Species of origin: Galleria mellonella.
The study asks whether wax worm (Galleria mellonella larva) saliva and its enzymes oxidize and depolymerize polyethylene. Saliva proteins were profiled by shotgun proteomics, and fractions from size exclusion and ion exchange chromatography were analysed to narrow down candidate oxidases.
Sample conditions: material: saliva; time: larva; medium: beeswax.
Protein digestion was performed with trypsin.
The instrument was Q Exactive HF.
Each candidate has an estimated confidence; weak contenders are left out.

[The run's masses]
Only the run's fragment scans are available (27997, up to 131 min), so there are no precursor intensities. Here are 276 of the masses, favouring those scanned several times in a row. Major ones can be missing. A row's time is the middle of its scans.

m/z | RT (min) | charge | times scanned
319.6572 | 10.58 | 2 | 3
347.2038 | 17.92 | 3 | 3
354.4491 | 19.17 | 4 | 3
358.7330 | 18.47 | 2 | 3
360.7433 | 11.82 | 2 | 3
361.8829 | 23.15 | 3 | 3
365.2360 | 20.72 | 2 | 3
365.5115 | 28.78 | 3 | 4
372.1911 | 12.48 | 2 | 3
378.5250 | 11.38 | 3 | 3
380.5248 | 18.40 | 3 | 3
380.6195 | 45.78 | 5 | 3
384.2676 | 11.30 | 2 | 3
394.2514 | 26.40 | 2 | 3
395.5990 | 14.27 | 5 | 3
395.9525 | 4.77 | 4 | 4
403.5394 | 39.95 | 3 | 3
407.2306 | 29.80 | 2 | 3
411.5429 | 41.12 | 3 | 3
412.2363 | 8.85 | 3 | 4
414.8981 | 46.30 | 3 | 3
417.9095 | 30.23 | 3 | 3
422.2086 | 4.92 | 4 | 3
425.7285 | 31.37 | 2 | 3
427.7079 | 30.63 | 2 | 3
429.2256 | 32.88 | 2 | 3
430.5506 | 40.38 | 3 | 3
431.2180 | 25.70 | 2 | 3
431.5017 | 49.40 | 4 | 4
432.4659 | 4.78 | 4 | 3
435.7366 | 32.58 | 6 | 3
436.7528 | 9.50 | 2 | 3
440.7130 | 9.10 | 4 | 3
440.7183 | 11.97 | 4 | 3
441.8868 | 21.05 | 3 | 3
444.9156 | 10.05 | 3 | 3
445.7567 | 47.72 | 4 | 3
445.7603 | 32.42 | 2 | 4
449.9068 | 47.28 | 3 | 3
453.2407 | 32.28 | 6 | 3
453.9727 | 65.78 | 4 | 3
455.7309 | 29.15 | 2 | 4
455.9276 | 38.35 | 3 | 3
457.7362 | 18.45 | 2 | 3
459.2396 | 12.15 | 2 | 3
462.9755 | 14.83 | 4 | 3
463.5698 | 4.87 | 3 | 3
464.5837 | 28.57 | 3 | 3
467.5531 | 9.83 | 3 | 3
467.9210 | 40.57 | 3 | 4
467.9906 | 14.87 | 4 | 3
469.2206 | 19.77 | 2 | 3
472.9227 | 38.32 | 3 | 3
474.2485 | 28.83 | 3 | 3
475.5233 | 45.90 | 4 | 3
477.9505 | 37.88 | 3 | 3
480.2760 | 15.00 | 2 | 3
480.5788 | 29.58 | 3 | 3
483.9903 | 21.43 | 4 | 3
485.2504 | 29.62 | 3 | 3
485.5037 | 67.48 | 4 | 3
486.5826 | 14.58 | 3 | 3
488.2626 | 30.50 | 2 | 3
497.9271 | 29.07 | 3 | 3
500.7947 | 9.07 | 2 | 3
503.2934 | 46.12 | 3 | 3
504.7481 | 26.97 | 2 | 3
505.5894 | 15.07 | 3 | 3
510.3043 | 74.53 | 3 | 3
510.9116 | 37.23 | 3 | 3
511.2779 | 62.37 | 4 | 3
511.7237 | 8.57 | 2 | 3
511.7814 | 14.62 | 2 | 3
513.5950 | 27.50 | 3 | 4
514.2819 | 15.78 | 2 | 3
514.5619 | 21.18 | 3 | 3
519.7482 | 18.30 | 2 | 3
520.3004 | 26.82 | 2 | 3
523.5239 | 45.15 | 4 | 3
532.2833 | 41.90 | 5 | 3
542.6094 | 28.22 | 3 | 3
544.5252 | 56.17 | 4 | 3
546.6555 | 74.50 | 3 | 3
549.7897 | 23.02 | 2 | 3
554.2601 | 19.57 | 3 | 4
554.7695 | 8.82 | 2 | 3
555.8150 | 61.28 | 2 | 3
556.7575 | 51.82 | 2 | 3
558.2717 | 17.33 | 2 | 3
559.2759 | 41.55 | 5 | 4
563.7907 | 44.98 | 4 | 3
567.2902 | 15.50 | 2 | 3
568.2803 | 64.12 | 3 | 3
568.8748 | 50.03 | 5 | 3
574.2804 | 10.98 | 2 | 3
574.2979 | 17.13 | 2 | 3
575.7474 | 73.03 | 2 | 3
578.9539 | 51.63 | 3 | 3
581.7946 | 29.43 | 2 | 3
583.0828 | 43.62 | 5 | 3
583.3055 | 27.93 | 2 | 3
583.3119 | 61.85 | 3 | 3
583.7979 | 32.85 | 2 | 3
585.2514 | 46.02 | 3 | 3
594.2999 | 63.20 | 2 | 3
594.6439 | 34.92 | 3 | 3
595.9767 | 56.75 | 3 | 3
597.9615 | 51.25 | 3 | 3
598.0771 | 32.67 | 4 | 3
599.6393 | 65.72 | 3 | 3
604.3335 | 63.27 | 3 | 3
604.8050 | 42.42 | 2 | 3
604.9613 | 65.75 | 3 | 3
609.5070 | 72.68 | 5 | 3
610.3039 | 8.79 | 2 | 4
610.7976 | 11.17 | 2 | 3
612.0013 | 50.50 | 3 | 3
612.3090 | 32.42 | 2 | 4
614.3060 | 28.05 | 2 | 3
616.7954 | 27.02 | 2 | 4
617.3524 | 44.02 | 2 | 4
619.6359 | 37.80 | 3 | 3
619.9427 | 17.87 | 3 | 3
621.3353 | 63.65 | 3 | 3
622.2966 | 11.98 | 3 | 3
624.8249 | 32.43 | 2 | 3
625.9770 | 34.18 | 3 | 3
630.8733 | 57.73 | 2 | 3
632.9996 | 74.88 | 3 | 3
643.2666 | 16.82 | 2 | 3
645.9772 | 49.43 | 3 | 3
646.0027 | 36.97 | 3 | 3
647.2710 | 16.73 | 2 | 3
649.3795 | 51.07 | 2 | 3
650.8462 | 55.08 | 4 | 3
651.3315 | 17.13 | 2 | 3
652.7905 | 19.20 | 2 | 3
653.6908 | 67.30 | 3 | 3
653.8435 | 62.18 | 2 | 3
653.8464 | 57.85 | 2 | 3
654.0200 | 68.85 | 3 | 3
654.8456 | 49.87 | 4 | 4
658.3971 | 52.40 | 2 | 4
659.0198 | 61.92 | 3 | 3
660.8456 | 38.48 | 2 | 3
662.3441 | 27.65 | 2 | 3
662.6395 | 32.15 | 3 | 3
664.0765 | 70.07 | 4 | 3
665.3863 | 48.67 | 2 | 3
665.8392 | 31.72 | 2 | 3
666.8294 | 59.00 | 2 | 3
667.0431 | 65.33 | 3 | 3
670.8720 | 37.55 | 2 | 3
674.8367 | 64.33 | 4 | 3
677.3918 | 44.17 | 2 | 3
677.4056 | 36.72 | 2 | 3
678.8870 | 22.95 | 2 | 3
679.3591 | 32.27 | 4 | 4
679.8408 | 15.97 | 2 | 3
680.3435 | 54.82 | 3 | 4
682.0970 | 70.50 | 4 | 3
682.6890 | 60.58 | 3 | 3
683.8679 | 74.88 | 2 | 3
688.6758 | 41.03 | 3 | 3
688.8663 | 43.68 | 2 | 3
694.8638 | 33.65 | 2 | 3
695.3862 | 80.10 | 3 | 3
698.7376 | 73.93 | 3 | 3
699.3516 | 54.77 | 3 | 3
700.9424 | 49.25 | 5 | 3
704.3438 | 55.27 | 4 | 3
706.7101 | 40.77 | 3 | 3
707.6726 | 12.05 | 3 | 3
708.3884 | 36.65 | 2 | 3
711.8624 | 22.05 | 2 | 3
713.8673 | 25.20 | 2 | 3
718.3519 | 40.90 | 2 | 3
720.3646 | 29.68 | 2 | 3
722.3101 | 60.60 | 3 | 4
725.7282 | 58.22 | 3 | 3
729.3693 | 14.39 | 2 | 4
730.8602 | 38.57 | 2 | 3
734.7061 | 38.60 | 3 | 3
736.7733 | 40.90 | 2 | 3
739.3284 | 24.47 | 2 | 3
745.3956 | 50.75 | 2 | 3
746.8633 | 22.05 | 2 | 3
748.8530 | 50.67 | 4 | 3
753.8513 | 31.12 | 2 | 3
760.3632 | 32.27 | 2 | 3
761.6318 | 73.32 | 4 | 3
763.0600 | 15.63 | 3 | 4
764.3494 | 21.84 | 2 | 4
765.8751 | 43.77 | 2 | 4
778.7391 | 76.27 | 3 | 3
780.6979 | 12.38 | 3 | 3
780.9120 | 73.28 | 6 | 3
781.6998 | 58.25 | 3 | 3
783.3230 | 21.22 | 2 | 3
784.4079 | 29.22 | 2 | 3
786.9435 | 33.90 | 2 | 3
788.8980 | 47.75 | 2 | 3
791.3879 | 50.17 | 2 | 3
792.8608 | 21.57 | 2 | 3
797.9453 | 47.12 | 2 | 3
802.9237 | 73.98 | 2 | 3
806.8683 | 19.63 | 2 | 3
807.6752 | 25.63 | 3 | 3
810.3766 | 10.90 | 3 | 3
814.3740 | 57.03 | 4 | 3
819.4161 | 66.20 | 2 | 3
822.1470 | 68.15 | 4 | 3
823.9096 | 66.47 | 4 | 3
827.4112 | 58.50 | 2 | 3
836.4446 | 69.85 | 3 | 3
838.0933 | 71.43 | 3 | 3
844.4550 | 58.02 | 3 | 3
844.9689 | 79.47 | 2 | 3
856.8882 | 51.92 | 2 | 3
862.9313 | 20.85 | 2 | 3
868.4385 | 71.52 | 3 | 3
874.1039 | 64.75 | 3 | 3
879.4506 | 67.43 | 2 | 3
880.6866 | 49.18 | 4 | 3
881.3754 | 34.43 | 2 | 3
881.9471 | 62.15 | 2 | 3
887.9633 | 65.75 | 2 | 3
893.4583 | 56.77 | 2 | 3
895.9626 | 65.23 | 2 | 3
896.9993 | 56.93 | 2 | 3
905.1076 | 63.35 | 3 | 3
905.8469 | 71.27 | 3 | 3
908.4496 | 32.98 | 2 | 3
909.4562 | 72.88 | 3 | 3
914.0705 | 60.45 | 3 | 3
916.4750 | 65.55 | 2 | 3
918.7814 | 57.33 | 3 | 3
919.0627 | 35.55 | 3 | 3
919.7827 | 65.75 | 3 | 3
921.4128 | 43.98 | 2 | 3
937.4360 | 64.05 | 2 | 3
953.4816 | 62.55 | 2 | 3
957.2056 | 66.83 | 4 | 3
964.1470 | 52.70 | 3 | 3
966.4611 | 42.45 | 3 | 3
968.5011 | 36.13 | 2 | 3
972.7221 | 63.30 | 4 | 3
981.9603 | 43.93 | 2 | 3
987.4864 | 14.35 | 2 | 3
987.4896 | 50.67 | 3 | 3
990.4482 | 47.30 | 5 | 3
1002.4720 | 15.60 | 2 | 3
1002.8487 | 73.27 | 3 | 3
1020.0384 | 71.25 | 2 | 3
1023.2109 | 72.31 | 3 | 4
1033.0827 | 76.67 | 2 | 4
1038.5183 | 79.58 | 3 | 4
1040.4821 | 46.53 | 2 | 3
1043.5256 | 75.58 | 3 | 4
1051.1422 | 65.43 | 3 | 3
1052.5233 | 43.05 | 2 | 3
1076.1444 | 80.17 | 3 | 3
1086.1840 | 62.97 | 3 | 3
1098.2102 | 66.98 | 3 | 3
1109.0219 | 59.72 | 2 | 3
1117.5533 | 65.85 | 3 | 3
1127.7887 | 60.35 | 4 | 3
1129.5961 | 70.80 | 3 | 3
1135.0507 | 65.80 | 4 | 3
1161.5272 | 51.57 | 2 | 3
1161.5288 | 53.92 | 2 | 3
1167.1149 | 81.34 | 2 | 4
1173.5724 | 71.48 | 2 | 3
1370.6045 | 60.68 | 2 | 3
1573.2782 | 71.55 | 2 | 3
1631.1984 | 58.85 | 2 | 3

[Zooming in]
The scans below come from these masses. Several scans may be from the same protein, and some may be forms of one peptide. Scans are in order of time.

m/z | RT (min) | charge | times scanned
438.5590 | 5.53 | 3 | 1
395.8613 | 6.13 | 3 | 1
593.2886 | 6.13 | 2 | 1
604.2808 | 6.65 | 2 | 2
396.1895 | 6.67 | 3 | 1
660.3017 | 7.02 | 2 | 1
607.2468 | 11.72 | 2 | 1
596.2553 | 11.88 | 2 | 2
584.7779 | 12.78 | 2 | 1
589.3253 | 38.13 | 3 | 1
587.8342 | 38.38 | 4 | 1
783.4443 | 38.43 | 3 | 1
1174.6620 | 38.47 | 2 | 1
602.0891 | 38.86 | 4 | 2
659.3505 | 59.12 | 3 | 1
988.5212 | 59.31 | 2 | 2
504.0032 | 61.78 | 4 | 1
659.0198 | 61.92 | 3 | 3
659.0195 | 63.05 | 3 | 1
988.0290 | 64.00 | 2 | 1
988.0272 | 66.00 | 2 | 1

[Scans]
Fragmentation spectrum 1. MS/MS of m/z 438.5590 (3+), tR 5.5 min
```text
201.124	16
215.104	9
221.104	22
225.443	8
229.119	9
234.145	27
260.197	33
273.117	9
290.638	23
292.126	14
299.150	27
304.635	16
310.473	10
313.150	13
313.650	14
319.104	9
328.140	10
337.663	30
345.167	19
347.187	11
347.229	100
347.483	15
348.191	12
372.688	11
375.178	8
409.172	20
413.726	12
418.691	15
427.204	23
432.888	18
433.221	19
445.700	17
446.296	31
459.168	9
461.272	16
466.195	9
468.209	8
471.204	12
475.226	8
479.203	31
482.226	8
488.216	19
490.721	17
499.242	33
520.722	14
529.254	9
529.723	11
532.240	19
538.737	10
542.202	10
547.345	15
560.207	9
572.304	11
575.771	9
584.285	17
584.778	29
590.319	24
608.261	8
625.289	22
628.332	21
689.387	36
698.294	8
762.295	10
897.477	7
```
Interpretation: KQC[+57.0215]AHVELNSK [0.99]
Fragment matches: 689.387 -> y(6) | 584.778 -> y(10)-17^2 | 234.145 -> y(2) | 590.319 -> y(5) | 427.204 -> b(7)^2 | 625.289 -> b(5) | 433.221 -> precursor-17^3+i | 432.888 -> precursor-17^3 | 584.285 -> b(10)^2 | 461.272 -> y(4) | 304.635 -> b(5)-17^2 | 418.691 -> b(7)-17^2 | 313.150 -> b(5)^2 | 413.726 -> y(7)^2 | 471.204 -> b(4)-17 | 348.191 -> y(3) | 572.304 -> y(5)-18 | 575.771 -> b(10)-17^2 | 529.254 -> y(9)^2 | 475.226 -> b(8)-17^2 | 608.261 -> b(5)-17 | 897.477 -> y(8)

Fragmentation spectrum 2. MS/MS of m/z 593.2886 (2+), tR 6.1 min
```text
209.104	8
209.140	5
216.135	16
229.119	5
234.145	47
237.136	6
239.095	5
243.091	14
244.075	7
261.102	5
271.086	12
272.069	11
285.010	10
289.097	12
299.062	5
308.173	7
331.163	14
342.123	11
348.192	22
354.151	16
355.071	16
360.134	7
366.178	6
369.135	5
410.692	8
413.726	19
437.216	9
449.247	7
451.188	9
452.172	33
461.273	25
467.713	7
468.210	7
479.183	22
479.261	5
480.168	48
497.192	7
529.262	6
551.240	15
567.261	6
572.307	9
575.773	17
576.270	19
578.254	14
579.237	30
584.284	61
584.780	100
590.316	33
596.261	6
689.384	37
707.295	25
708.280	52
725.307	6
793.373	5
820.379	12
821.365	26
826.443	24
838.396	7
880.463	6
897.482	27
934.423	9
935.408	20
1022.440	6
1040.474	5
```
Against scan 1, the neutral mass is about 128.09 Da lighter. The peaks in common include scan 1's y(2), y(3), y(4), y(5), y(6), y(7)^2, y(8) and y(9)^2. Moved by the same mass: that scan's b(5) to 497.192 (b(4) here).
Interpretation: QC[+57.0215]AHVELNSK [0.99]
Fragment matches: 584.780 -> precursor-17^2 | 584.284 -> precursor-18^2 | 708.280 -> b(6)-17 | 480.168 -> b(4)-17 | 234.145 -> y(2) | 689.384 -> y(6) | 590.316 -> y(5) | 579.237 -> b(5)-17 | 897.482 -> y(8) | 821.365 -> b(7)-17 | 461.273 -> y(4) | 707.295 -> b(6)-18 | 826.443 -> y(7) | 348.192 -> y(3) | 479.183 -> b(4)-18 | 935.408 -> b(8)-17 | 413.726 -> y(7)^2 | 216.135 -> y(2)-18 | 354.151 -> b(6)-18^2 | 331.163 -> y(3)-17 | 578.254 -> b(5)-18 | 289.097 -> b(2) | 271.086 -> b(2)-18 | 820.379 -> b(7)-18 | 342.123 -> b(3)-18 | 272.069 -> b(2)-17 | 572.307 -> y(5)-18 | 934.423 -> b(8)-18 | 437.216 -> AHVE internal | 209.104 -> AH internal | 410.692 -> b(7)-18^2 | 497.192 -> b(4) | 449.247 -> y(8)^2 | 838.396 -> b(7) | 360.134 -> b(3) | 468.210 -> b(8)-17^2 | 467.713 -> b(8)-18^2 | 308.173 -> AHV internal | 725.307 -> b(6) | 1022.440 -> b(9)-17 | 366.178 -> HVE internal | 237.136 -> HV internal | 529.262 -> y(9)^2 | 596.261 -> b(5) | 880.463 -> y(8)-17 | 229.119 -> VE internal | 479.261 -> HVEL internal | 369.135 -> C[+57.0215]AH internal | 209.140 -> HV-28 internal | 261.102 -> a(2)

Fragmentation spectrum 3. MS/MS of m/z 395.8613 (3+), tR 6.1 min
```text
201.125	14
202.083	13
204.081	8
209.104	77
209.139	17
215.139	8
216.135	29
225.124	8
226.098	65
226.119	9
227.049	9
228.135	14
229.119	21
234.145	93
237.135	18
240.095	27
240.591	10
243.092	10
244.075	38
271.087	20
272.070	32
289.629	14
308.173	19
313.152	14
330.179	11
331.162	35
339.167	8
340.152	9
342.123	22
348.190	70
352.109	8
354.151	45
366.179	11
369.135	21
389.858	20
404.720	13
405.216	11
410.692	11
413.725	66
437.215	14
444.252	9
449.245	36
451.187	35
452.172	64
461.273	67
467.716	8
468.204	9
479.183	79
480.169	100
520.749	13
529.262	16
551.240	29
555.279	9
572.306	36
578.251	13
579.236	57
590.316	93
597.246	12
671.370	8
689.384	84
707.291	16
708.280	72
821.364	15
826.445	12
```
Same neutral mass as scan 2, at another charge and at about the same time. Recurring here: that scan's y(3), y(4), y(5), y(6), y(7), y(7)^2, y(8)^2 and y(9)^2.
Interpretation: QC[+57.0215]AHVELNSK [0.99]
Fragment matches: 480.169 -> b(4)-17 | 234.145 -> y(2) | 590.316 -> y(5) | 689.384 -> y(6) | 479.183 -> b(4)-18 | 209.104 -> AH internal | 708.280 -> b(6)-17 | 348.190 -> y(3) | 461.273 -> y(4) | 413.725 -> y(7)^2 | 579.236 -> b(5)-17 | 354.151 -> b(6)-18^2 | 449.245 -> y(8)^2 | 572.306 -> y(5)-18 | 331.162 -> y(3)-17 | 272.070 -> b(2)-17 | 216.135 -> y(2)-18 | 240.095 -> b(4)-18^2 | 342.123 -> b(3)-18 | 229.119 -> VE internal | 369.135 -> C[+57.0215]AH internal | 271.087 -> b(2)-18 | 389.858 -> precursor-18^3 | 308.173 -> AHV internal | 237.135 -> HV internal | 209.139 -> HV-28 internal | 529.262 -> y(9)^2 | 707.291 -> b(6)-18 | 821.364 -> b(7)-17 | 437.215 -> AHVE internal | 289.629 -> b(5)-18^2 | 228.135 -> LN internal | 201.125 -> VE-28 internal | 202.083 -> NS internal | 520.749 -> y(9)-17^2 | 578.251 -> b(5)-18 | 404.720 -> y(7)-18^2 | 826.445 -> y(7) | 405.216 -> y(7)-17^2 | 330.179 -> y(3)-18 | 410.692 -> b(7)-18^2 | 366.179 -> HVE internal | 468.204 -> b(8)-17^2 | 467.716 -> b(8)-18^2 | 671.370 -> y(6)-18

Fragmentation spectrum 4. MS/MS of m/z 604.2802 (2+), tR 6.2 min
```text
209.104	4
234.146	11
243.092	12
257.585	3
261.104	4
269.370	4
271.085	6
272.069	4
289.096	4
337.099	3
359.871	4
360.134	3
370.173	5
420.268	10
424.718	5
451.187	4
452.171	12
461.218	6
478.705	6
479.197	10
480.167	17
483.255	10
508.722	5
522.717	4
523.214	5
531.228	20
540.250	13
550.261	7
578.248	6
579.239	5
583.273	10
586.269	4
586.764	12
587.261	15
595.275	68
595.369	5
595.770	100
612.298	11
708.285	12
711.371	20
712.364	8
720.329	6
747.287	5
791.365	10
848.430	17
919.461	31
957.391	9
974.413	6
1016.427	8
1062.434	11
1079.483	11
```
Relative to scan 2, the neutral mass is about 21.98 Da heavier. Shared peaks include scan 2's b(2), b(3) and y(2). Shifted by that mass, divided by the ion's charge: that scan's b(6) to 747.287, y(5) to 612.298, y(6) to 711.371, y(7) to 848.430, y(7)^2 to 424.718.
Interpretation: QC[+57.0215]AHVELNSK and a sodium ion in place of a proton (+21.982 Da), position not fixed by the fragments [0.90]
Fragment matches: 595.770 -> precursor-17^2 | 595.275 -> precursor-18^2 | 919.461 -> y(8) | 531.228 -> b(9)^2 | 711.371 -> y(6) | 848.430 -> y(7) | 480.167 -> b(4)-17 | 540.250 -> y(9)^2 | 612.298 -> y(5) | 234.146 -> y(2) | 1079.483 -> y(9) | 479.197 -> b(8)-17^2 | 957.391 -> b(8)-17 | 478.705 -> b(8)-18^2 | 578.248 -> b(5)-18 | 974.413 -> b(8) | 271.085 -> b(2)-18 | 424.718 -> y(7)^2 | 579.239 -> b(5)-17 | 747.287 -> b(6) | 289.096 -> b(2) | 209.104 -> AH internal | 522.717 -> b(9)-17^2 | 261.104 -> a(2) | 272.069 -> b(2)-17 | 360.134 -> b(3)

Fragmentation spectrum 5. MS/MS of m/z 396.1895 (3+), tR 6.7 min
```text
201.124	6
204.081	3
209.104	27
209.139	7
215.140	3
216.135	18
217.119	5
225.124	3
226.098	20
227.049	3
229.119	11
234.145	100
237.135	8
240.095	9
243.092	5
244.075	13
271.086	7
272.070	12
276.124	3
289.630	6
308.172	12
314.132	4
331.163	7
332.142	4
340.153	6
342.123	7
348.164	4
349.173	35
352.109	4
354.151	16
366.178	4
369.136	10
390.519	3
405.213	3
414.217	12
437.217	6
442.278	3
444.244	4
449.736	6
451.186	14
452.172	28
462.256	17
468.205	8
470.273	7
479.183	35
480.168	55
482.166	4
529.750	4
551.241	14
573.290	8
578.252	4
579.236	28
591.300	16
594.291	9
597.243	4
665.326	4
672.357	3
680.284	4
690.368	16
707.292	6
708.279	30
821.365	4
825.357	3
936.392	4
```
Relative to scan 2, this peptide measures about 0.98 Da heavier. Shared peaks include that scan's y(2). Moved by the same mass, divided by the ion's charge: that scan's y(3) to 349.173, y(4) to 462.256, y(5) to 591.300, y(6) to 690.368, y(7)^2 to 414.217.
Interpretation: QC[+57.0215]AHVELN[+0.9840]SK [0.99]
Fragment matches: 234.145 -> y(2) | 480.168 -> b(4)-17 | 479.183 -> b(4)-18 | 349.173 -> y(3) | 708.279 -> b(6)-17 | 579.236 -> b(5)-17 | 209.104 -> AH internal | 216.135 -> y(2)-18 | 462.256 -> y(4) | 354.151 -> b(6)-18^2 | 690.368 -> y(6) | 591.300 -> y(5) | 414.217 -> y(7)^2 | 272.070 -> b(2)-17 | 308.172 -> AHV internal | 229.119 -> VE internal | 369.136 -> C[+57.0215]AH internal | 240.095 -> b(4)-18^2 | 237.135 -> HV internal | 468.205 -> b(8)-18^2 | 573.290 -> y(5)-18 | 342.123 -> b(3)-18 | 271.086 -> b(2)-18 | 209.139 -> HV-28 internal | 331.163 -> y(3)-18 | 707.292 -> b(6)-18 | 449.736 -> y(8)^2 | 437.217 -> AHVE internal | 201.124 -> VE-28 internal | 289.630 -> b(5)-18^2 | 217.119 -> y(2)-17 | 821.365 -> b(7)-17 | 366.178 -> HVE internal | 444.244 -> y(4)-18 | 578.252 -> b(5)-18 | 348.164 -> HVE-18 internal | 529.750 -> y(9)^2 | 936.392 -> b(8)-17 | 332.142 -> a(3) | 405.213 -> y(7)-18^2 | 672.357 -> y(6)-18

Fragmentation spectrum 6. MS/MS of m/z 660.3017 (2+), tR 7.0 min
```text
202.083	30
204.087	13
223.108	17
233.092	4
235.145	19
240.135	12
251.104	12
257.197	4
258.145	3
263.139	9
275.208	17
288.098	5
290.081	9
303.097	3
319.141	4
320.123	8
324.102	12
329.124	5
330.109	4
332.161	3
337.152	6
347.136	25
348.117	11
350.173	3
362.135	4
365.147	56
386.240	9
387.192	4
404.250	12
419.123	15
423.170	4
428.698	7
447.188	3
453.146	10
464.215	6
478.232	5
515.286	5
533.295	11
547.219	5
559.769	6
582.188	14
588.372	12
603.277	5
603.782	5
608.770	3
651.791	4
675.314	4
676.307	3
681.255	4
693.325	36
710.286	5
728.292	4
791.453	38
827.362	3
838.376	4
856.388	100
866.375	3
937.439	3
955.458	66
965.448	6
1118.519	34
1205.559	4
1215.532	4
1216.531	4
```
Interpretation: NSYVYC[+57.0215]EEKK [0.99]
Fragment matches: 856.388 -> y(6) | 955.458 -> y(7) | 365.147 -> b(3) | 693.325 -> y(5) | 1118.519 -> y(8) | 202.083 -> b(2) | 347.136 -> b(3)-18 | 235.145 -> YV-28 internal | 275.208 -> y(2) | 223.108 -> SY-28 internal | 419.123 -> C[+57.0215]EE internal | 582.188 -> YC[+57.0215]EE internal | 324.102 -> YC[+57.0215] internal | 251.104 -> SY internal | 240.135 -> EK-18 internal | 404.250 -> y(3) | 533.295 -> y(4) | 348.117 -> b(3)-17 | 453.146 -> YC[+57.0215]E internal | 263.139 -> YV internal | 386.240 -> y(3)-18 | 290.081 -> C[+57.0215]E internal | 428.698 -> y(6)^2 | 337.152 -> a(3) | 464.215 -> b(4) | 559.769 -> y(8)^2 | 515.286 -> y(4)-18 | 603.782 -> y(9)^2+i | 603.277 -> y(9)^2 | 478.232 -> y(7)^2 | 547.219 -> C[+57.0215]EEK internal | 838.376 -> y(6)-18 | 651.791 -> precursor-17^2 | 675.314 -> y(5)-18 | 257.197 -> y(2)-18 | 233.092 -> SY-18 internal | 423.170 -> VYC[+57.0215] internal | 1205.559 -> y(9) | 937.439 -> y(7)-18 | 258.145 -> EK internal | 447.188 -> b(4)-17 | 350.173 -> SYV internal | 332.161 -> SYV-18 internal

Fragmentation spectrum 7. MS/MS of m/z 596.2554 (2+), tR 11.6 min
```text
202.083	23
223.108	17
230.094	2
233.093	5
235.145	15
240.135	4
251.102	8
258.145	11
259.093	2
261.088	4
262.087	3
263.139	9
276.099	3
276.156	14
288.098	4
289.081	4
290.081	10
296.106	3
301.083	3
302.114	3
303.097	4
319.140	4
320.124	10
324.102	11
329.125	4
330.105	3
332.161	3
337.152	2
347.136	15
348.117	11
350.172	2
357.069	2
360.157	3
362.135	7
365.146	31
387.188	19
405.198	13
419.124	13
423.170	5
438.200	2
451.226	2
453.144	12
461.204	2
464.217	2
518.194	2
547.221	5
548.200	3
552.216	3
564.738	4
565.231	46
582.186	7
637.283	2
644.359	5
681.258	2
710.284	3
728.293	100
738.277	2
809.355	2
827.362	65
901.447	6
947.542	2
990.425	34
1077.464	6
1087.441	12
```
Against scan 6, this peptide measures about 128.09 Da lighter. The peaks in common include scan 6's b(2), b(3) and b(4). Shifted by that mass: that scan's y(3) to 276.156 (y(2) here), y(4) to 405.198 (y(3) here), y(5) to 565.231 (y(4) here), y(6) to 728.293 (y(5) here), y(7) to 827.362 (y(6) here).
Interpretation: NSYVYC[+57.0215]EEK [0.99]
Fragment matches: 728.293 -> y(5) | 827.362 -> y(6) | 565.231 -> y(4) | 990.425 -> y(7) | 365.146 -> b(3) | 202.083 -> b(2) | 387.188 -> y(3)-18 | 223.108 -> SY-28 internal | 235.145 -> YV-28 internal | 347.136 -> b(3)-18 | 276.156 -> y(2) | 405.198 -> y(3) | 419.124 -> C[+57.0215]EE internal | 453.144 -> YC[+57.0215]E internal | 258.145 -> y(2)-18 | 324.102 -> YC[+57.0215] internal | 348.117 -> b(3)-17 | 290.081 -> C[+57.0215]E internal | 263.139 -> YV internal | 251.102 -> SY internal | 582.186 -> YC[+57.0215]EE internal | 1077.464 -> y(8) | 233.093 -> SY-18 internal | 547.221 -> y(4)-18 | 423.170 -> VYC[+57.0215] internal | 552.216 -> VYC[+57.0215]E internal | 548.200 -> y(4)-17 | 710.284 -> y(5)-18 | 332.161 -> SYV-18 internal | 296.106 -> YC[+57.0215]-28 internal | 262.087 -> C[+57.0215]E-28 internal | 337.152 -> a(3) | 350.172 -> SYV internal | 809.355 -> y(6)-18 | 464.217 -> b(4) | 259.093 -> EE internal

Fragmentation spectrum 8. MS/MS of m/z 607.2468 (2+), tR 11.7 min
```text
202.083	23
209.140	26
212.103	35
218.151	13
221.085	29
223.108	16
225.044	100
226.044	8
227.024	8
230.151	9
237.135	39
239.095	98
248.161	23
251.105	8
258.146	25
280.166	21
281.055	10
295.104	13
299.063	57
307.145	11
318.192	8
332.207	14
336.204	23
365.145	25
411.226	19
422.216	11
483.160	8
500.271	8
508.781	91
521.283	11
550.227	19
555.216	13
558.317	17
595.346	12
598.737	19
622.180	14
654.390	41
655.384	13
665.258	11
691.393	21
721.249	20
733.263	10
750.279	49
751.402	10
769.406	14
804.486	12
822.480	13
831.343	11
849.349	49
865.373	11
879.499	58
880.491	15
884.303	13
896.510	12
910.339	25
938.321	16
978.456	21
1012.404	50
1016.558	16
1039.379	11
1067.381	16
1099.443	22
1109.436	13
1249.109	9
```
Compared with scan 7, the neutral mass is about 21.98 Da heavier. Shared peaks include scan 7's b(2) and b(3). Shifted by that mass: scan 7's y(5) to 750.279, y(6) to 849.349, y(7) to 1012.404, y(8) to 1099.443.
Interpretation: NSYVYC[+57.0215]EEK with a sodium ion in place of a proton (+21.982 Da); the site is not settled [0.90]
Fragment matches: 1012.404 -> y(7) | 849.349 -> y(6) | 750.279 -> y(5) | 258.146 -> y(2)-18 | 910.339 -> a(7) | 365.145 -> b(3) | 202.083 -> b(2) | 1099.443 -> y(8) | 550.227 -> y(8)^2 | 598.737 -> precursor-17^2 | 1067.381 -> b(8) | 938.321 -> b(7) | 1039.379 -> a(8) | 831.343 -> y(6)-18

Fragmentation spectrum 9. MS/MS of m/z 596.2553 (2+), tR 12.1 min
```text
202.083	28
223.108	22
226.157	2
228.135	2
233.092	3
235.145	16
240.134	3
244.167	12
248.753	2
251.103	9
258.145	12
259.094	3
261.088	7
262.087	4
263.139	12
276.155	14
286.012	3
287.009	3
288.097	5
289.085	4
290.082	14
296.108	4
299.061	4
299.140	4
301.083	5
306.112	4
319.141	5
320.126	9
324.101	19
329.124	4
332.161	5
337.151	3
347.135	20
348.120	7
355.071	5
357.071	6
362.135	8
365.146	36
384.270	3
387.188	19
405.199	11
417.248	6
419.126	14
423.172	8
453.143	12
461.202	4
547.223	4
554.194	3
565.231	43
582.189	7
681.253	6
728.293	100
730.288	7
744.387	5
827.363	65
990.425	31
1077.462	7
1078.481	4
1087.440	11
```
The same precursor as scan 7. Recurring here: scan 7's b(3), y(2), y(3), y(4), y(5), y(6), y(7) and y(8).
Interpretation: NSYVYC[+57.0215]EEK [0.99]
Fragment matches: 728.293 -> y(5) | 827.363 -> y(6) | 565.231 -> y(4) | 365.146 -> b(3) | 990.425 -> y(7) | 202.083 -> b(2) | 223.108 -> SY-28 internal | 347.135 -> b(3)-18 | 387.188 -> y(3)-18 | 324.101 -> YC[+57.0215] internal | 235.145 -> YV-28 internal | 276.155 -> y(2) | 419.126 -> C[+57.0215]EE internal | 290.082 -> C[+57.0215]E internal | 263.139 -> YV internal | 453.143 -> YC[+57.0215]E internal | 258.145 -> y(2)-18 | 405.199 -> y(3) | 251.103 -> SY internal | 423.172 -> VYC[+57.0215] internal | 1077.462 -> y(8) | 348.120 -> b(3)-17 | 582.189 -> YC[+57.0215]EE internal | 262.087 -> C[+57.0215]E-28 internal | 547.223 -> y(4)-18 | 296.108 -> YC[+57.0215]-28 internal | 337.151 -> a(3) | 259.094 -> EE internal | 233.092 -> SY-18 internal

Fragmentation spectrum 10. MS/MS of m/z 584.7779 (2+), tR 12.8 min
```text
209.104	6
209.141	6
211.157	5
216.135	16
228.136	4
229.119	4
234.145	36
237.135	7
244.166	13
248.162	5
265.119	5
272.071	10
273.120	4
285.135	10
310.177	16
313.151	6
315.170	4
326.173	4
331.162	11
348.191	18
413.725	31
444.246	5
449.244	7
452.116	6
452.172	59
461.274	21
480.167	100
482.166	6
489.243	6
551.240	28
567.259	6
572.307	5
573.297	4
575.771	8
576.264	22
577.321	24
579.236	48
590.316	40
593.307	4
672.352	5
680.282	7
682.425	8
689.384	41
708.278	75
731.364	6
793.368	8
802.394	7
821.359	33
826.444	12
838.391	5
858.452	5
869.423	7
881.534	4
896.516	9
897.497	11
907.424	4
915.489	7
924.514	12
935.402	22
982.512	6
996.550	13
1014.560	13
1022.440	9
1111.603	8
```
Relative to scan 3, the neutral mass is about 17.02 Da lighter. Recurring here: scan 3's y(2), y(3), y(4), y(5), y(6), y(7), y(7)^2 and y(8)^2.
Interpretation: [-17.0265]-QC[+57.0215]AHVELNSK [0.99]
Fragment matches: 480.167 -> b(4) | 708.278 -> b(6) | 452.172 -> a(4) | 579.236 -> b(5) | 689.384 -> y(6) | 590.316 -> y(5) | 234.145 -> y(2) | 821.359 -> b(7) | 413.725 -> y(7)^2 | 551.240 -> a(5) | 576.264 -> precursor-17^2 | 935.402 -> b(8) | 461.274 -> y(4) | 348.191 -> y(3) | 216.135 -> y(2)-18 | 826.444 -> y(7) | 331.162 -> y(3)-17 | 272.071 -> b(2) | 1022.440 -> b(9) | 793.368 -> a(7) | 575.771 -> precursor-18^2 | 680.282 -> a(6) | 237.135 -> HV internal | 449.244 -> y(8)^2 | 209.104 -> AH internal | 209.141 -> HV-28 internal | 572.307 -> y(5)-18 | 672.352 -> y(6)-17 | 444.246 -> y(4)-17 | 228.136 -> LN internal | 315.170 -> LNS internal | 229.119 -> VE internal

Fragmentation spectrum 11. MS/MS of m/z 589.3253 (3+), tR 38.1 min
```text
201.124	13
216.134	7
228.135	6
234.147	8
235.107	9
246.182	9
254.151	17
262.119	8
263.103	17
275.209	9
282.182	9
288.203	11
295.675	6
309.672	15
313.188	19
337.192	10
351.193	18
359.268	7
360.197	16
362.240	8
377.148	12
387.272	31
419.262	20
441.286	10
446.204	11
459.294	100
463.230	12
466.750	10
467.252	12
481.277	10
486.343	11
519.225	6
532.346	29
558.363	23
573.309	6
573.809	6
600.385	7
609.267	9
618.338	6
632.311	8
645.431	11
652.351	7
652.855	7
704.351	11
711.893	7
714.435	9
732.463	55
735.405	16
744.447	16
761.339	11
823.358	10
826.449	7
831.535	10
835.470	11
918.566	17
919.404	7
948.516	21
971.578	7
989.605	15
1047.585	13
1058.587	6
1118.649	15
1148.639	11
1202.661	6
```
Interpretation: PGVVQHTVNVNFDLVK [0.99]
Fragment matches: 948.516 -> y(8) | 313.188 -> VNV internal | 351.193 -> b(7)-18^2 | 254.151 -> b(3) | 735.405 -> y(6) | 360.197 -> b(7)^2 | 309.672 -> b(6)^2 | 1047.585 -> y(9) | 377.148 -> NFD internal | 467.252 -> b(9)^2+i | 1148.639 -> y(10) | 704.351 -> b(13)^2 | 466.750 -> b(9)^2 | 481.277 -> b(5) | 246.182 -> y(2) | 359.268 -> y(3) | 826.449 -> y(15)-17^2 | 573.809 -> b(11)^2+i | 618.338 -> b(6) | 573.309 -> b(11)^2

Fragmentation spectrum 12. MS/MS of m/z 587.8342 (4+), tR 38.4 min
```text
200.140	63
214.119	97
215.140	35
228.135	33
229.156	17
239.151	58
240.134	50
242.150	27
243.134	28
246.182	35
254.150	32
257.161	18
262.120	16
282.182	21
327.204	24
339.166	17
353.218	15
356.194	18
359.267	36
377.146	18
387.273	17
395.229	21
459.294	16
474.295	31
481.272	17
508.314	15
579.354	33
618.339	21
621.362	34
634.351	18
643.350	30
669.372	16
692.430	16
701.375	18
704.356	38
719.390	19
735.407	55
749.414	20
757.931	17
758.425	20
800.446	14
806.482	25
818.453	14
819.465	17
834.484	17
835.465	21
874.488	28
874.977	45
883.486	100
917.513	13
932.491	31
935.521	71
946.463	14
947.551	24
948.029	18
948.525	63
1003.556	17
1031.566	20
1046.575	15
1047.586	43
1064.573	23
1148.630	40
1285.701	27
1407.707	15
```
Relative to scan 11, this peptide measures about 582.35 Da heavier. Recurring here: scan 11's y(2), y(3), y(6), y(8), y(9) and y(10). Shifted by that mass, divided by the ion's charge: scan 11's b(9)^2 to 757.931 (b(14)^2 here).
Interpretation: VNIQKPGVVQHTVNVNFDLVK [0.99]
Fragment matches: 883.486 -> y(16)^2 | 214.119 -> b(2) | 948.525 -> y(8) | 200.140 -> NI-28 internal | 735.407 -> y(6) | 874.977 -> y(16)-17^2 | 1047.586 -> y(9) | 1148.630 -> y(10) | 359.267 -> y(3) | 246.182 -> y(2) | 621.362 -> y(5) | 228.135 -> NI internal | 254.150 -> PGV internal | 474.295 -> y(4) | 643.350 -> y(11)^2 | 874.488 -> y(16)-18^2 | 242.150 -> IQ internal | 1285.701 -> y(11) | 327.204 -> b(3) | 618.339 -> PGVVQH internal | 749.414 -> b(14)-17^2 | 356.194 -> NIQ internal | 257.161 -> QK internal | 634.351 -> y(11)-18^2 | 377.146 -> NFD internal | 757.931 -> b(14)^2 | 229.156 -> y(2)-17 | 262.120 -> NF internal | 353.218 -> PGVV internal

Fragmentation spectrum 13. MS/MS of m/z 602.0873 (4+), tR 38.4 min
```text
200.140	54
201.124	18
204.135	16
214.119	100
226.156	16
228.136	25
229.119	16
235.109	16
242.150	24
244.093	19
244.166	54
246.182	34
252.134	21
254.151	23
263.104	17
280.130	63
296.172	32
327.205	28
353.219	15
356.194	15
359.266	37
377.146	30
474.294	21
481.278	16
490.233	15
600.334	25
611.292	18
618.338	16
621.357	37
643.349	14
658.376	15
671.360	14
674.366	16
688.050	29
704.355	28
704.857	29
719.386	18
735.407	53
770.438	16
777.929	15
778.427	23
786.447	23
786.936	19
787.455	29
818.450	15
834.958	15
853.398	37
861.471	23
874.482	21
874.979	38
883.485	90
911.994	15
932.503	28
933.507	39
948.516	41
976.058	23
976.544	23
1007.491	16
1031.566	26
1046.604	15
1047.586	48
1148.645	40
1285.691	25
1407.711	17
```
Relative to scan 12, this peptide measures about 57.01 Da heavier. Recurring here: scan 12's y(5), y(6), y(8), y(9), y(10), y(11), y(11)^2 and y(16)^2. Moved by the same mass, divided by the ion's charge: scan 12's b(14)^2 to 786.447.
Interpretation: VNIQK[+57.0215]PGVVQHTVNVNFDLVK [0.70]
Fragment matches: 214.119 -> b(2) | 883.485 -> y(16)^2 | 200.140 -> NI-28 internal | 735.407 -> y(6) | 1047.586 -> y(9) | 948.516 -> y(8) | 1148.645 -> y(10) | 874.979 -> y(16)-17^2 | 359.266 -> y(3) | 621.357 -> y(5) | 246.182 -> y(2) | 377.146 -> NFD internal | 327.205 -> b(3) | 1031.566 -> y(18)-17^2 | 228.136 -> NI internal | 1285.691 -> y(11) | 242.150 -> IQ internal | 254.151 -> PGV internal | 778.427 -> b(14)-17^2+i | 786.447 -> b(14)^2 | 976.058 -> y(17)^2 | 874.482 -> y(16)-18^2 | 474.294 -> y(4) | 201.124 -> TV internal | 263.104 -> FD internal | 235.109 -> FD-28 internal | 618.338 -> PGVVQH internal | 481.278 -> PGVVQ internal | 229.119 -> DL internal | 353.219 -> PGVV internal | 834.958 -> y(15)^2 | 356.194 -> NIQ internal | 777.929 -> b(14)-17^2 | 490.233 -> NFDL internal | 671.360 -> b(12)-17^2 | 643.349 -> y(11)^2

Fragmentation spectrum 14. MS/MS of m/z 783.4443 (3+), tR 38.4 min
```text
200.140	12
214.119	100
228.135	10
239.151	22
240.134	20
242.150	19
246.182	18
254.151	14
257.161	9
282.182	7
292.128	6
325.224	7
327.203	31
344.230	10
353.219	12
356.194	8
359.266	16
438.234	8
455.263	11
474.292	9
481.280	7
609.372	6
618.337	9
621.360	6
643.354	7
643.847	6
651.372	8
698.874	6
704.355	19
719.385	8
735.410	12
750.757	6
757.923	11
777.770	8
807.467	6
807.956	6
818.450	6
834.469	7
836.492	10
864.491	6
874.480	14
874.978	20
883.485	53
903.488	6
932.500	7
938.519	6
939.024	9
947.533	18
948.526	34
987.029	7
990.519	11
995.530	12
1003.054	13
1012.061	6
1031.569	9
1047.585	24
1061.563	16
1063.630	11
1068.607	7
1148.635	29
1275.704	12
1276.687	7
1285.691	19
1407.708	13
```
The same neutral mass as scan 12, in a different charge state and at about the same time. The peaks in common include that scan's y(5), y(6), y(8), y(9), y(10), y(11), y(11)^2 and y(16)^2.
Interpretation: VNIQKPGVVQHTVNVNFDLVK [0.99]
Fragment matches: 214.119 -> b(2) | 883.485 -> y(16)^2 | 948.526 -> y(8) | 327.203 -> b(3) | 1148.635 -> y(10) | 1047.585 -> y(9) | 874.978 -> y(16)-17^2 | 1285.691 -> y(11) | 242.150 -> IQ internal | 947.533 -> y(17)^2 | 246.182 -> y(2) | 359.266 -> y(3) | 254.151 -> PGV internal | 874.480 -> y(16)-18^2 | 1003.054 -> y(18)-17^2 | 735.410 -> y(6) | 995.530 -> b(18)^2 | 200.140 -> NI-28 internal | 353.219 -> PGVV internal | 757.923 -> b(14)^2 | 1063.630 -> b(10) | 455.263 -> b(4) | 228.135 -> NI internal | 836.492 -> b(8) | 939.024 -> y(17)-17^2 | 257.161 -> QK internal | 474.292 -> y(4) | 618.337 -> PGVVQH internal | 651.372 -> b(12)^2 | 777.770 -> precursor-17^3 | 438.234 -> b(4)-17 | 356.194 -> NIQ internal | 834.469 -> y(7) | 481.280 -> PGVVQ internal | 643.354 -> y(11)^2 | 938.519 -> y(17)-18^2 | 621.360 -> y(5) | 864.491 -> b(16)^2 | 807.467 -> b(15)^2

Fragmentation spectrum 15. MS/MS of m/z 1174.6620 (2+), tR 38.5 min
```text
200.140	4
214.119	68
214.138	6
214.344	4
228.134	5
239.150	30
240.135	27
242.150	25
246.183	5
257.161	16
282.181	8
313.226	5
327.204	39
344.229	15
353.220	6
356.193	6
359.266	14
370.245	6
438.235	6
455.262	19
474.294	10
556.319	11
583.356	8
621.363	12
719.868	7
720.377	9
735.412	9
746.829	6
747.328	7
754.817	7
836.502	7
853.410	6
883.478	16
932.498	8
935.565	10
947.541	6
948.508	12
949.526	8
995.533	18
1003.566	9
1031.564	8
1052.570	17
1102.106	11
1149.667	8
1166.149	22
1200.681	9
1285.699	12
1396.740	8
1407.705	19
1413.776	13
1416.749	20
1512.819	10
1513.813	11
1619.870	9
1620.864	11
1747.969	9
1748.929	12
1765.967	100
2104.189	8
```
Same neutral mass as scan 14, in a different charge state and at about the same time. Shared peaks include scan 14's y(3), y(4), y(5), y(6), y(8), y(11), y(16)^2 and y(17)^2.
Interpretation: VNIQKPGVVQHTVNVNFDLVK [0.99]
Fragment matches: 1765.967 -> y(16) | 214.119 -> b(2) | 327.204 -> b(3) | 242.150 -> IQ internal | 1166.149 -> precursor-17^2 | 455.262 -> b(4) | 995.533 -> b(18)^2 | 257.161 -> QK internal | 883.478 -> y(16)^2 | 359.266 -> y(3) | 1413.776 -> y(12) | 1748.929 -> y(16)-17 | 1285.699 -> y(11) | 948.508 -> y(8) | 621.363 -> y(5) | 1513.813 -> y(13)+i | 935.565 -> b(9) | 474.294 -> y(4) | 1512.819 -> y(13) | 735.412 -> y(6) | 1200.681 -> b(11) | 1747.969 -> y(16)-18 | 583.356 -> b(5) | 1396.740 -> y(12)-17 | 836.502 -> b(8) | 370.245 -> IQK internal | 356.193 -> NIQ internal | 947.541 -> y(17)^2 | 438.235 -> b(4)-17 | 353.220 -> PGVV internal | 246.183 -> y(2) | 228.134 -> NI internal | 200.140 -> NI-28 internal

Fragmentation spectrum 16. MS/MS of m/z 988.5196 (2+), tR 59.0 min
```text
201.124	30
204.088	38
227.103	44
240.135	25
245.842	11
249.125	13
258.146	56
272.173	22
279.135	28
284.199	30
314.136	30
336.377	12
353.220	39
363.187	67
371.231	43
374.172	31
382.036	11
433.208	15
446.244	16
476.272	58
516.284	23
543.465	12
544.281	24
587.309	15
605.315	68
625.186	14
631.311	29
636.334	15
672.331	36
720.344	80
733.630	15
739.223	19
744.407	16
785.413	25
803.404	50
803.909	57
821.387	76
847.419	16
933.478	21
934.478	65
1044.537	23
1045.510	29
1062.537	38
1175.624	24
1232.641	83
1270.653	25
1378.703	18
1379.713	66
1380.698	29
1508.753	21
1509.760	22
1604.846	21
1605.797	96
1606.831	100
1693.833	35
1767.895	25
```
Interpretation: LGISPEFGLQITN[+0.9840]EISEK [0.99]
Fragment matches: 1605.797 -> y(14) | 1232.641 -> y(11) | 720.344 -> y(6) | 821.387 -> y(7) | 605.315 -> y(5) | 363.187 -> y(3) | 1379.713 -> y(12) | 934.478 -> y(8) | 476.272 -> y(4) | 803.909 -> y(14)^2+i | 258.146 -> y(2)-18 | 803.404 -> y(14)^2 | 227.103 -> PE internal | 371.231 -> b(4) | 353.220 -> b(4)-18 | 1062.537 -> y(9) | 374.172 -> PEF internal | 201.124 -> IS internal | 314.136 -> SPE internal | 284.199 -> b(3) | 1045.510 -> y(9)-17 | 1175.624 -> y(10) | 544.281 -> PEFGL internal | 1044.537 -> y(9)-18 | 1509.760 -> y(13)+i | 1508.753 -> y(13) | 446.244 -> FGLQ internal | 744.407 -> b(7) | 587.309 -> y(5)-18

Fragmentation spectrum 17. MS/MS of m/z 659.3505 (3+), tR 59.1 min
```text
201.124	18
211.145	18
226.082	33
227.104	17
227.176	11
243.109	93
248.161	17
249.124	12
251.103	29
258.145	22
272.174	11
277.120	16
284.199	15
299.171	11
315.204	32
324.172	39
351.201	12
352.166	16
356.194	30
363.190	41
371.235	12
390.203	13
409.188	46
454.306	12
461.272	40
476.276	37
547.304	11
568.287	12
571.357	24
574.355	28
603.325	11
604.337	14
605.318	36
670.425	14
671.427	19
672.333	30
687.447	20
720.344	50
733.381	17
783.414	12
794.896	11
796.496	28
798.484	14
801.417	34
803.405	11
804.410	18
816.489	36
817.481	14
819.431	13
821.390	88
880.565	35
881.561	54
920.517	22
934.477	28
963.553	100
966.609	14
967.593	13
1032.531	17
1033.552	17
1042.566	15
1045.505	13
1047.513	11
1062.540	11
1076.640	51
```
Same neutral mass as scan 16, in a different charge state and at about the same time. Recurring here: scan 16's y(3), y(4), y(5), y(6), y(7), y(8), y(9) and y(14)^2.
Interpretation: LGISPEFGLQITN[+0.9840]EISEK [0.99]
Fragment matches: 821.390 -> y(7) | 720.344 -> y(6) | 363.190 -> y(3) | 476.276 -> y(4) | 605.318 -> y(5) | 801.417 -> b(8) | 934.477 -> y(8) | 258.145 -> y(2)-18 | 352.166 -> y(6)-17^2 | 284.199 -> b(3) | 1042.566 -> b(10) | 1045.505 -> y(9)-17 | 371.235 -> b(4) | 783.414 -> b(8)-18 | 1062.540 -> y(9) | 299.171 -> GLQ internal | 803.405 -> y(14)^2 | 794.896 -> y(14)-17^2

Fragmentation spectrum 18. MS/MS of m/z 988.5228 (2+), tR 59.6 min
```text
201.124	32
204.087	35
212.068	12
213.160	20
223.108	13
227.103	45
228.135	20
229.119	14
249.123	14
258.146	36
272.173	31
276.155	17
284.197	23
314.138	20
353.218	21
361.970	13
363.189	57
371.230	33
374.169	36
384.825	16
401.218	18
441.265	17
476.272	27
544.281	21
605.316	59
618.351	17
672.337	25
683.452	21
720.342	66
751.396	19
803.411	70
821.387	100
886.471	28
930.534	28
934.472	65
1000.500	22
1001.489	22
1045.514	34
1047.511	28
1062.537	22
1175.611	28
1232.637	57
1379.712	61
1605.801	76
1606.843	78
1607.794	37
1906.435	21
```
The same neutral mass as scan 17, in a different charge state and at about the same time. Shared peaks include that scan's y(3), y(4), y(5), y(6), y(7), y(8), y(9) and y(14)^2.
Interpretation: LGISPEFGLQITN[+0.9840]EISEK [0.99]
Fragment matches: 821.387 -> y(7) | 1605.801 -> y(14) | 803.411 -> y(14)^2 | 720.342 -> y(6) | 934.472 -> y(8) | 1379.712 -> y(12) | 605.316 -> y(5) | 1232.637 -> y(11) | 363.189 -> y(3) | 227.103 -> PE internal | 374.169 -> PEF internal | 258.146 -> y(2)-18 | 1045.514 -> y(9)-17 | 371.230 -> b(4) | 201.124 -> IS internal | 1175.611 -> y(10) | 476.272 -> y(4) | 672.337 -> PEFGLQ internal | 284.197 -> b(3) | 1062.537 -> y(9) | 544.281 -> PEFGL internal | 353.218 -> b(4)-18 | 314.138 -> SPE internal | 276.155 -> y(2)

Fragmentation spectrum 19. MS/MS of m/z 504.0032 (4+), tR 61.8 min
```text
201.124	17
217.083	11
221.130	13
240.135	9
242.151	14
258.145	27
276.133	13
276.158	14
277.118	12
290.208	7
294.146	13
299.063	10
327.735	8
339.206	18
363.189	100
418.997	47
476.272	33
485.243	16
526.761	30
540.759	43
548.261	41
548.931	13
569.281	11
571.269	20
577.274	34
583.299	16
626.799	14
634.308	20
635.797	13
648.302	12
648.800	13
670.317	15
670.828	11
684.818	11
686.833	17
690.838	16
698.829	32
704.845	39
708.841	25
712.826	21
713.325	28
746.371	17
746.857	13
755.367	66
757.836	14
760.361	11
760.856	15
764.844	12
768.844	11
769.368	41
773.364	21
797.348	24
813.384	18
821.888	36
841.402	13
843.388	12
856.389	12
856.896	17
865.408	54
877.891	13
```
Interpretation: LGISPEFGLQITNEISEK + a calcium ion in place of two protons (+37.947 Da) (site open) [0.40]
Fragment matches: 363.189 -> y(3) | 865.408 -> y(15)^2 | 821.888 -> y(14)^2 | 476.272 -> y(4) | 258.145 -> y(2)-18 | 773.364 -> y(13)^2 | 813.384 -> y(14)-17^2 | 856.896 -> y(15)-17^2 | 276.158 -> y(2) | 856.389 -> y(15)-18^2 | 764.844 -> y(13)-17^2

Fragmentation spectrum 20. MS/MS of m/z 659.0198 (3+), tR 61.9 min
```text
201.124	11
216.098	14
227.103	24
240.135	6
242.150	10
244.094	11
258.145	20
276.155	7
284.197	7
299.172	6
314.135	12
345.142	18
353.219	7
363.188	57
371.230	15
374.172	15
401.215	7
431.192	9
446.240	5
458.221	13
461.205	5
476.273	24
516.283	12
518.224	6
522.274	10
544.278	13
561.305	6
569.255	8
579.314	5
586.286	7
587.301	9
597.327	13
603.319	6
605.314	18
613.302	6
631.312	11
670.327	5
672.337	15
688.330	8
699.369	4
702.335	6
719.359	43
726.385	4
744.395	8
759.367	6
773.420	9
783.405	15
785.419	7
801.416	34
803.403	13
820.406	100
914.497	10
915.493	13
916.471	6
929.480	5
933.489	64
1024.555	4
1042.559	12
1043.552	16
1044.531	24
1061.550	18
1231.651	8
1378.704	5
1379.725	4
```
Compared with scan 16, the neutral mass is about 0.99 Da lighter. Shared peaks include scan 16's b(3), b(4), b(7), y(3), y(4) and y(5). Shifted by that mass: that scan's y(6) to 719.359, y(7) to 820.406, y(8) to 933.489, y(9) to 1061.550, y(11) to 1231.651.
Interpretation: LGISPEFGLQITNEISEK [0.99]
Fragment matches: 820.406 -> y(7) | 933.489 -> y(8) | 363.188 -> y(3) | 719.359 -> y(6) | 801.416 -> b(8) | 1044.531 -> y(9)-17 | 227.103 -> PE internal | 476.273 -> y(4) | 258.145 -> y(2)-18 | 345.142 -> TNE internal | 605.314 -> y(5) | 1061.550 -> y(9) | 371.230 -> b(4) | 672.337 -> PEFGLQ internal | 783.405 -> b(8)-18 | 374.172 -> PEF internal | 216.098 -> TN internal | 544.278 -> PEFGL internal | 597.327 -> b(6) | 314.135 -> SPE internal | 1042.559 -> b(10) | 201.124 -> IS internal | 244.094 -> NE internal | 522.274 -> y(9)-18^2 | 914.497 -> b(9) | 242.150 -> LQ internal | 431.192 -> PEFG internal | 773.420 -> a(8) | 587.301 -> y(5)-18 | 1231.651 -> y(11) | 744.395 -> b(7) | 276.155 -> y(2) | 284.197 -> b(3) | 353.219 -> b(4)-18 | 916.471 -> y(8)-17 | 702.335 -> y(6)-17 | 299.172 -> GLQ internal | 446.240 -> FGLQ internal | 461.205 -> SPEF internal | 579.314 -> b(6)-18 | 1024.555 -> b(10)-18 | 726.385 -> b(7)-18

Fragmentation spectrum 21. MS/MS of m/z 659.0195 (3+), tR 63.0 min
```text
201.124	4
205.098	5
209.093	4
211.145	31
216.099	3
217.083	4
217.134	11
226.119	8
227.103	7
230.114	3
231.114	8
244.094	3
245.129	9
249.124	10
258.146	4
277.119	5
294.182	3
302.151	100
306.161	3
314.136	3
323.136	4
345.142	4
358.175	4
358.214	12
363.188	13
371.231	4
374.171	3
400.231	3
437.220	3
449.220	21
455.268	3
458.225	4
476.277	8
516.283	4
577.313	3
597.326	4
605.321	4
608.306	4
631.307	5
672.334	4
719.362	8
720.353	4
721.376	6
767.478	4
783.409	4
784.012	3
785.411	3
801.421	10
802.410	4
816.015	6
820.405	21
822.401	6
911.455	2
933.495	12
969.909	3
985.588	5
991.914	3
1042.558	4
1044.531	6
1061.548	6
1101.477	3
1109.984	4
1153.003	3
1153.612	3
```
Same precursor as scan 20. Recurring here: scan 20's b(10), y(3), y(4), y(5), y(6), y(7), y(8) and y(9).
Interpretation: LGISPEFGLQITNEISEK [0.99]
Fragment matches: 820.405 -> y(7) | 363.188 -> y(3) | 933.495 -> y(8) | 801.421 -> b(8) | 719.362 -> y(6) | 476.277 -> y(4) | 1044.531 -> y(9)-17 | 1061.548 -> y(9) | 345.142 -> TNE internal | 458.225 -> ITNE internal | 802.410 -> y(7)-18 | 371.231 -> b(4) | 258.146 -> y(2)-18 | 597.326 -> b(6) | 1042.558 -> b(10) | 605.321 -> y(5) | 783.409 -> b(8)-18 | 374.171 -> PEF internal | 314.136 -> SPE internal

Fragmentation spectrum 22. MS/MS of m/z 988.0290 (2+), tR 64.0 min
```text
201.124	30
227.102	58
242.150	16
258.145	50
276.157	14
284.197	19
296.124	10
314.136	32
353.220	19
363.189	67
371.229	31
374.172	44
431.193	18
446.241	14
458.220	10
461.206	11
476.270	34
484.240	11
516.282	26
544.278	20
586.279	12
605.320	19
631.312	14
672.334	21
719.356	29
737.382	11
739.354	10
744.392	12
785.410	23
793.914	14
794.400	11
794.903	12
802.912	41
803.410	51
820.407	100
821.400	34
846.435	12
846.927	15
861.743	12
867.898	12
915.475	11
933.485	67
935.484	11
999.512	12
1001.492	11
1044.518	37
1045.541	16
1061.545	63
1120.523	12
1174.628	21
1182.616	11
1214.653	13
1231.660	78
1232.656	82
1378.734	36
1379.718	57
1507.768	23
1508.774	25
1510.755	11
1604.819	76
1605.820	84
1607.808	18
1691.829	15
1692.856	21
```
The same neutral mass as scan 20, in a different charge state, but 2 min later. Shared peaks include scan 20's y(3), y(4), y(5), y(6), y(7), y(8), y(9) and y(11).
Interpretation: LGISPEFGLQITNEISEK [0.99]
Fragment matches: 820.407 -> y(7) | 1605.820 -> y(14)+i | 1232.656 -> y(11)+i | 1231.660 -> y(11) | 1604.819 -> y(14) | 363.189 -> y(3) | 933.485 -> y(8) | 1061.545 -> y(9) | 227.102 -> PE internal | 803.410 -> y(14)^2+i | 258.145 -> y(2)-18 | 374.172 -> PEF internal | 802.912 -> y(14)^2 | 1044.518 -> y(9)-17 | 1378.734 -> y(12) | 476.270 -> y(4) | 314.136 -> SPE internal | 371.229 -> b(4) | 201.124 -> IS internal | 719.356 -> y(6) | 1508.774 -> y(13)+i | 1507.768 -> y(13) | 672.334 -> PEFGLQ internal | 1174.628 -> y(10) | 544.278 -> PEFGL internal | 353.220 -> b(4)-18 | 605.320 -> y(5) | 284.197 -> b(3) | 431.193 -> PEFG internal | 242.150 -> LQ internal | 1691.829 -> y(15) | 446.241 -> FGLQ internal | 276.157 -> y(2) | 793.914 -> y(14)-18^2 | 744.392 -> b(7) | 794.903 -> y(14)-17^2+i | 846.435 -> y(15)^2 | 461.206 -> SPEF internal | 794.400 -> y(14)-17^2 | 915.475 -> y(8)-18 | 296.124 -> SPE-18 internal

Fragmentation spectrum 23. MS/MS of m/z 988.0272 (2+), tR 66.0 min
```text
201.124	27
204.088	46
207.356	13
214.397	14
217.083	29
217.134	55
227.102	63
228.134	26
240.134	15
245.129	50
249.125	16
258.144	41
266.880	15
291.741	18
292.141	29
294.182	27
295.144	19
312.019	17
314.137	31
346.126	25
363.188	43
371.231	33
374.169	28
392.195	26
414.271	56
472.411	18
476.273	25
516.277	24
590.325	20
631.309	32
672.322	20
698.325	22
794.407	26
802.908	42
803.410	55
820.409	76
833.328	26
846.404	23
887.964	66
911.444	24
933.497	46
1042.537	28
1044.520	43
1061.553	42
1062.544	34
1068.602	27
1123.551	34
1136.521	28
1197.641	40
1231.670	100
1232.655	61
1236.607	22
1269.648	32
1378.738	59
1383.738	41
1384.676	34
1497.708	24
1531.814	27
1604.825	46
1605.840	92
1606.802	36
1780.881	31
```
Same neutral mass as scan 20, at another charge, but 4 min later. Shared peaks include scan 20's b(4), y(3), y(4), y(7), y(8), y(9) and y(11).
Interpretation: LGISPEFGLQITNEISEK [0.90]
Fragment matches: 1231.670 -> y(11) | 820.409 -> y(7) | 1378.738 -> y(12) | 803.410 -> y(14)^2+i | 1604.825 -> y(14) | 933.497 -> y(8) | 363.188 -> y(3) | 1044.520 -> y(9)-17 | 802.908 -> y(14)^2 | 1061.553 -> y(9) | 258.144 -> y(2)-18 | 371.231 -> b(4) | 314.137 -> SPE internal | 794.407 -> y(14)-17^2 | 476.273 -> y(4)

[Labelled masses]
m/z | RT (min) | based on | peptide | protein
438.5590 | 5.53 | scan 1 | KQC[+57.0215]AHVELNSK | Apolipophorin isoform X1 (A0A6J1X726)
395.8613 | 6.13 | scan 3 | QC[+57.0215]AHVELNSK | Apolipophorin isoform X1 (A0A6J1X726)
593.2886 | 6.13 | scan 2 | QC[+57.0215]AHVELNSK | Apolipophorin isoform X1 (A0A6J1X726)
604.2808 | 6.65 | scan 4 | QC[+57.0215]AHVELNSK and a sodium ion in place of a proton (+21.982 Da), position not fixed by the fragments | Apolipophorin isoform X1 (A0A6J1X726)
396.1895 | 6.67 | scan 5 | QC[+57.0215]AHVELN[+0.9840]SK | Apolipophorin isoform X1 (A0A6J1X726)
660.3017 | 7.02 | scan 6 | NSYVYC[+57.0215]EEKK | Apolipophorin isoform X1 (A0A6J1X726)
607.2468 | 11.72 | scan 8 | NSYVYC[+57.0215]EEK and a sodium ion in place of a proton (+21.982 Da), position not fixed by the fragments | Apolipophorin isoform X1 (A0A6J1X726)
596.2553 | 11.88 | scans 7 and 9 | NSYVYC[+57.0215]EEK | Apolipophorin isoform X1 (A0A6J1X726)
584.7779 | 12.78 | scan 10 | [-17.0265]-QC[+57.0215]AHVELNSK | Apolipophorin isoform X1 (A0A6J1X726)
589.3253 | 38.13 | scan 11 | PGVVQHTVNVNFDLVK | Apolipophorin isoform X1 (A0A6J1X726)
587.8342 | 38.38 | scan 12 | VNIQKPGVVQHTVNVNFDLVK | Apolipophorin isoform X1 (A0A6J1X726)
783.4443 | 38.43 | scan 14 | VNIQKPGVVQHTVNVNFDLVK | Apolipophorin isoform X1 (A0A6J1X726)
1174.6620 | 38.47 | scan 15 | VNIQKPGVVQHTVNVNFDLVK | Apolipophorin isoform X1 (A0A6J1X726)
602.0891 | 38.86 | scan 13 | VNIQK[+57.0215]PGVVQHTVNVNFDLVK (uncertain) | Apolipophorin isoform X1 (A0A6J1X726), if the peptide is right
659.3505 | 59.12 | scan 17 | LGISPEFGLQITN[+0.9840]EISEK | Apolipophorin isoform X1 (A0A6J1X726)
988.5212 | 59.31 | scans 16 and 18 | LGISPEFGLQITN[+0.9840]EISEK | Apolipophorin isoform X1 (A0A6J1X726)
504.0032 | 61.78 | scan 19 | LGISPEFGLQITNEISEK and a calcium ion in place of two protons (+37.947 Da), position not fixed by the fragments (only a guess) | Apolipophorin isoform X1 (A0A6J1X726), if the peptide is right
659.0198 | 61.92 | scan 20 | LGISPEFGLQITNEISEK | Apolipophorin isoform X1 (A0A6J1X726)
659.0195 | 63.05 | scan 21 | LGISPEFGLQITNEISEK | Apolipophorin isoform X1 (A0A6J1X726)
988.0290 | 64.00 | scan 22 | LGISPEFGLQITNEISEK | Apolipophorin isoform X1 (A0A6J1X726)
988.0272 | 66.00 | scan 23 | LGISPEFGLQITNEISEK | Apolipophorin isoform X1 (A0A6J1X726)

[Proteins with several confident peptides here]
- Scans 1, 2, 3, 4, 5, 6, 7, 8, 9, 10, 11, 12, 14, 15, 16, 17, 18, 20, 21, 22 and 23: 7 peptides of Apolipophorin isoform X1 (LOC113521068, A0A6J1X726). These scans cover residues 2047-2105 of its 3305 residues. Scans 13 and 19 may belong here too.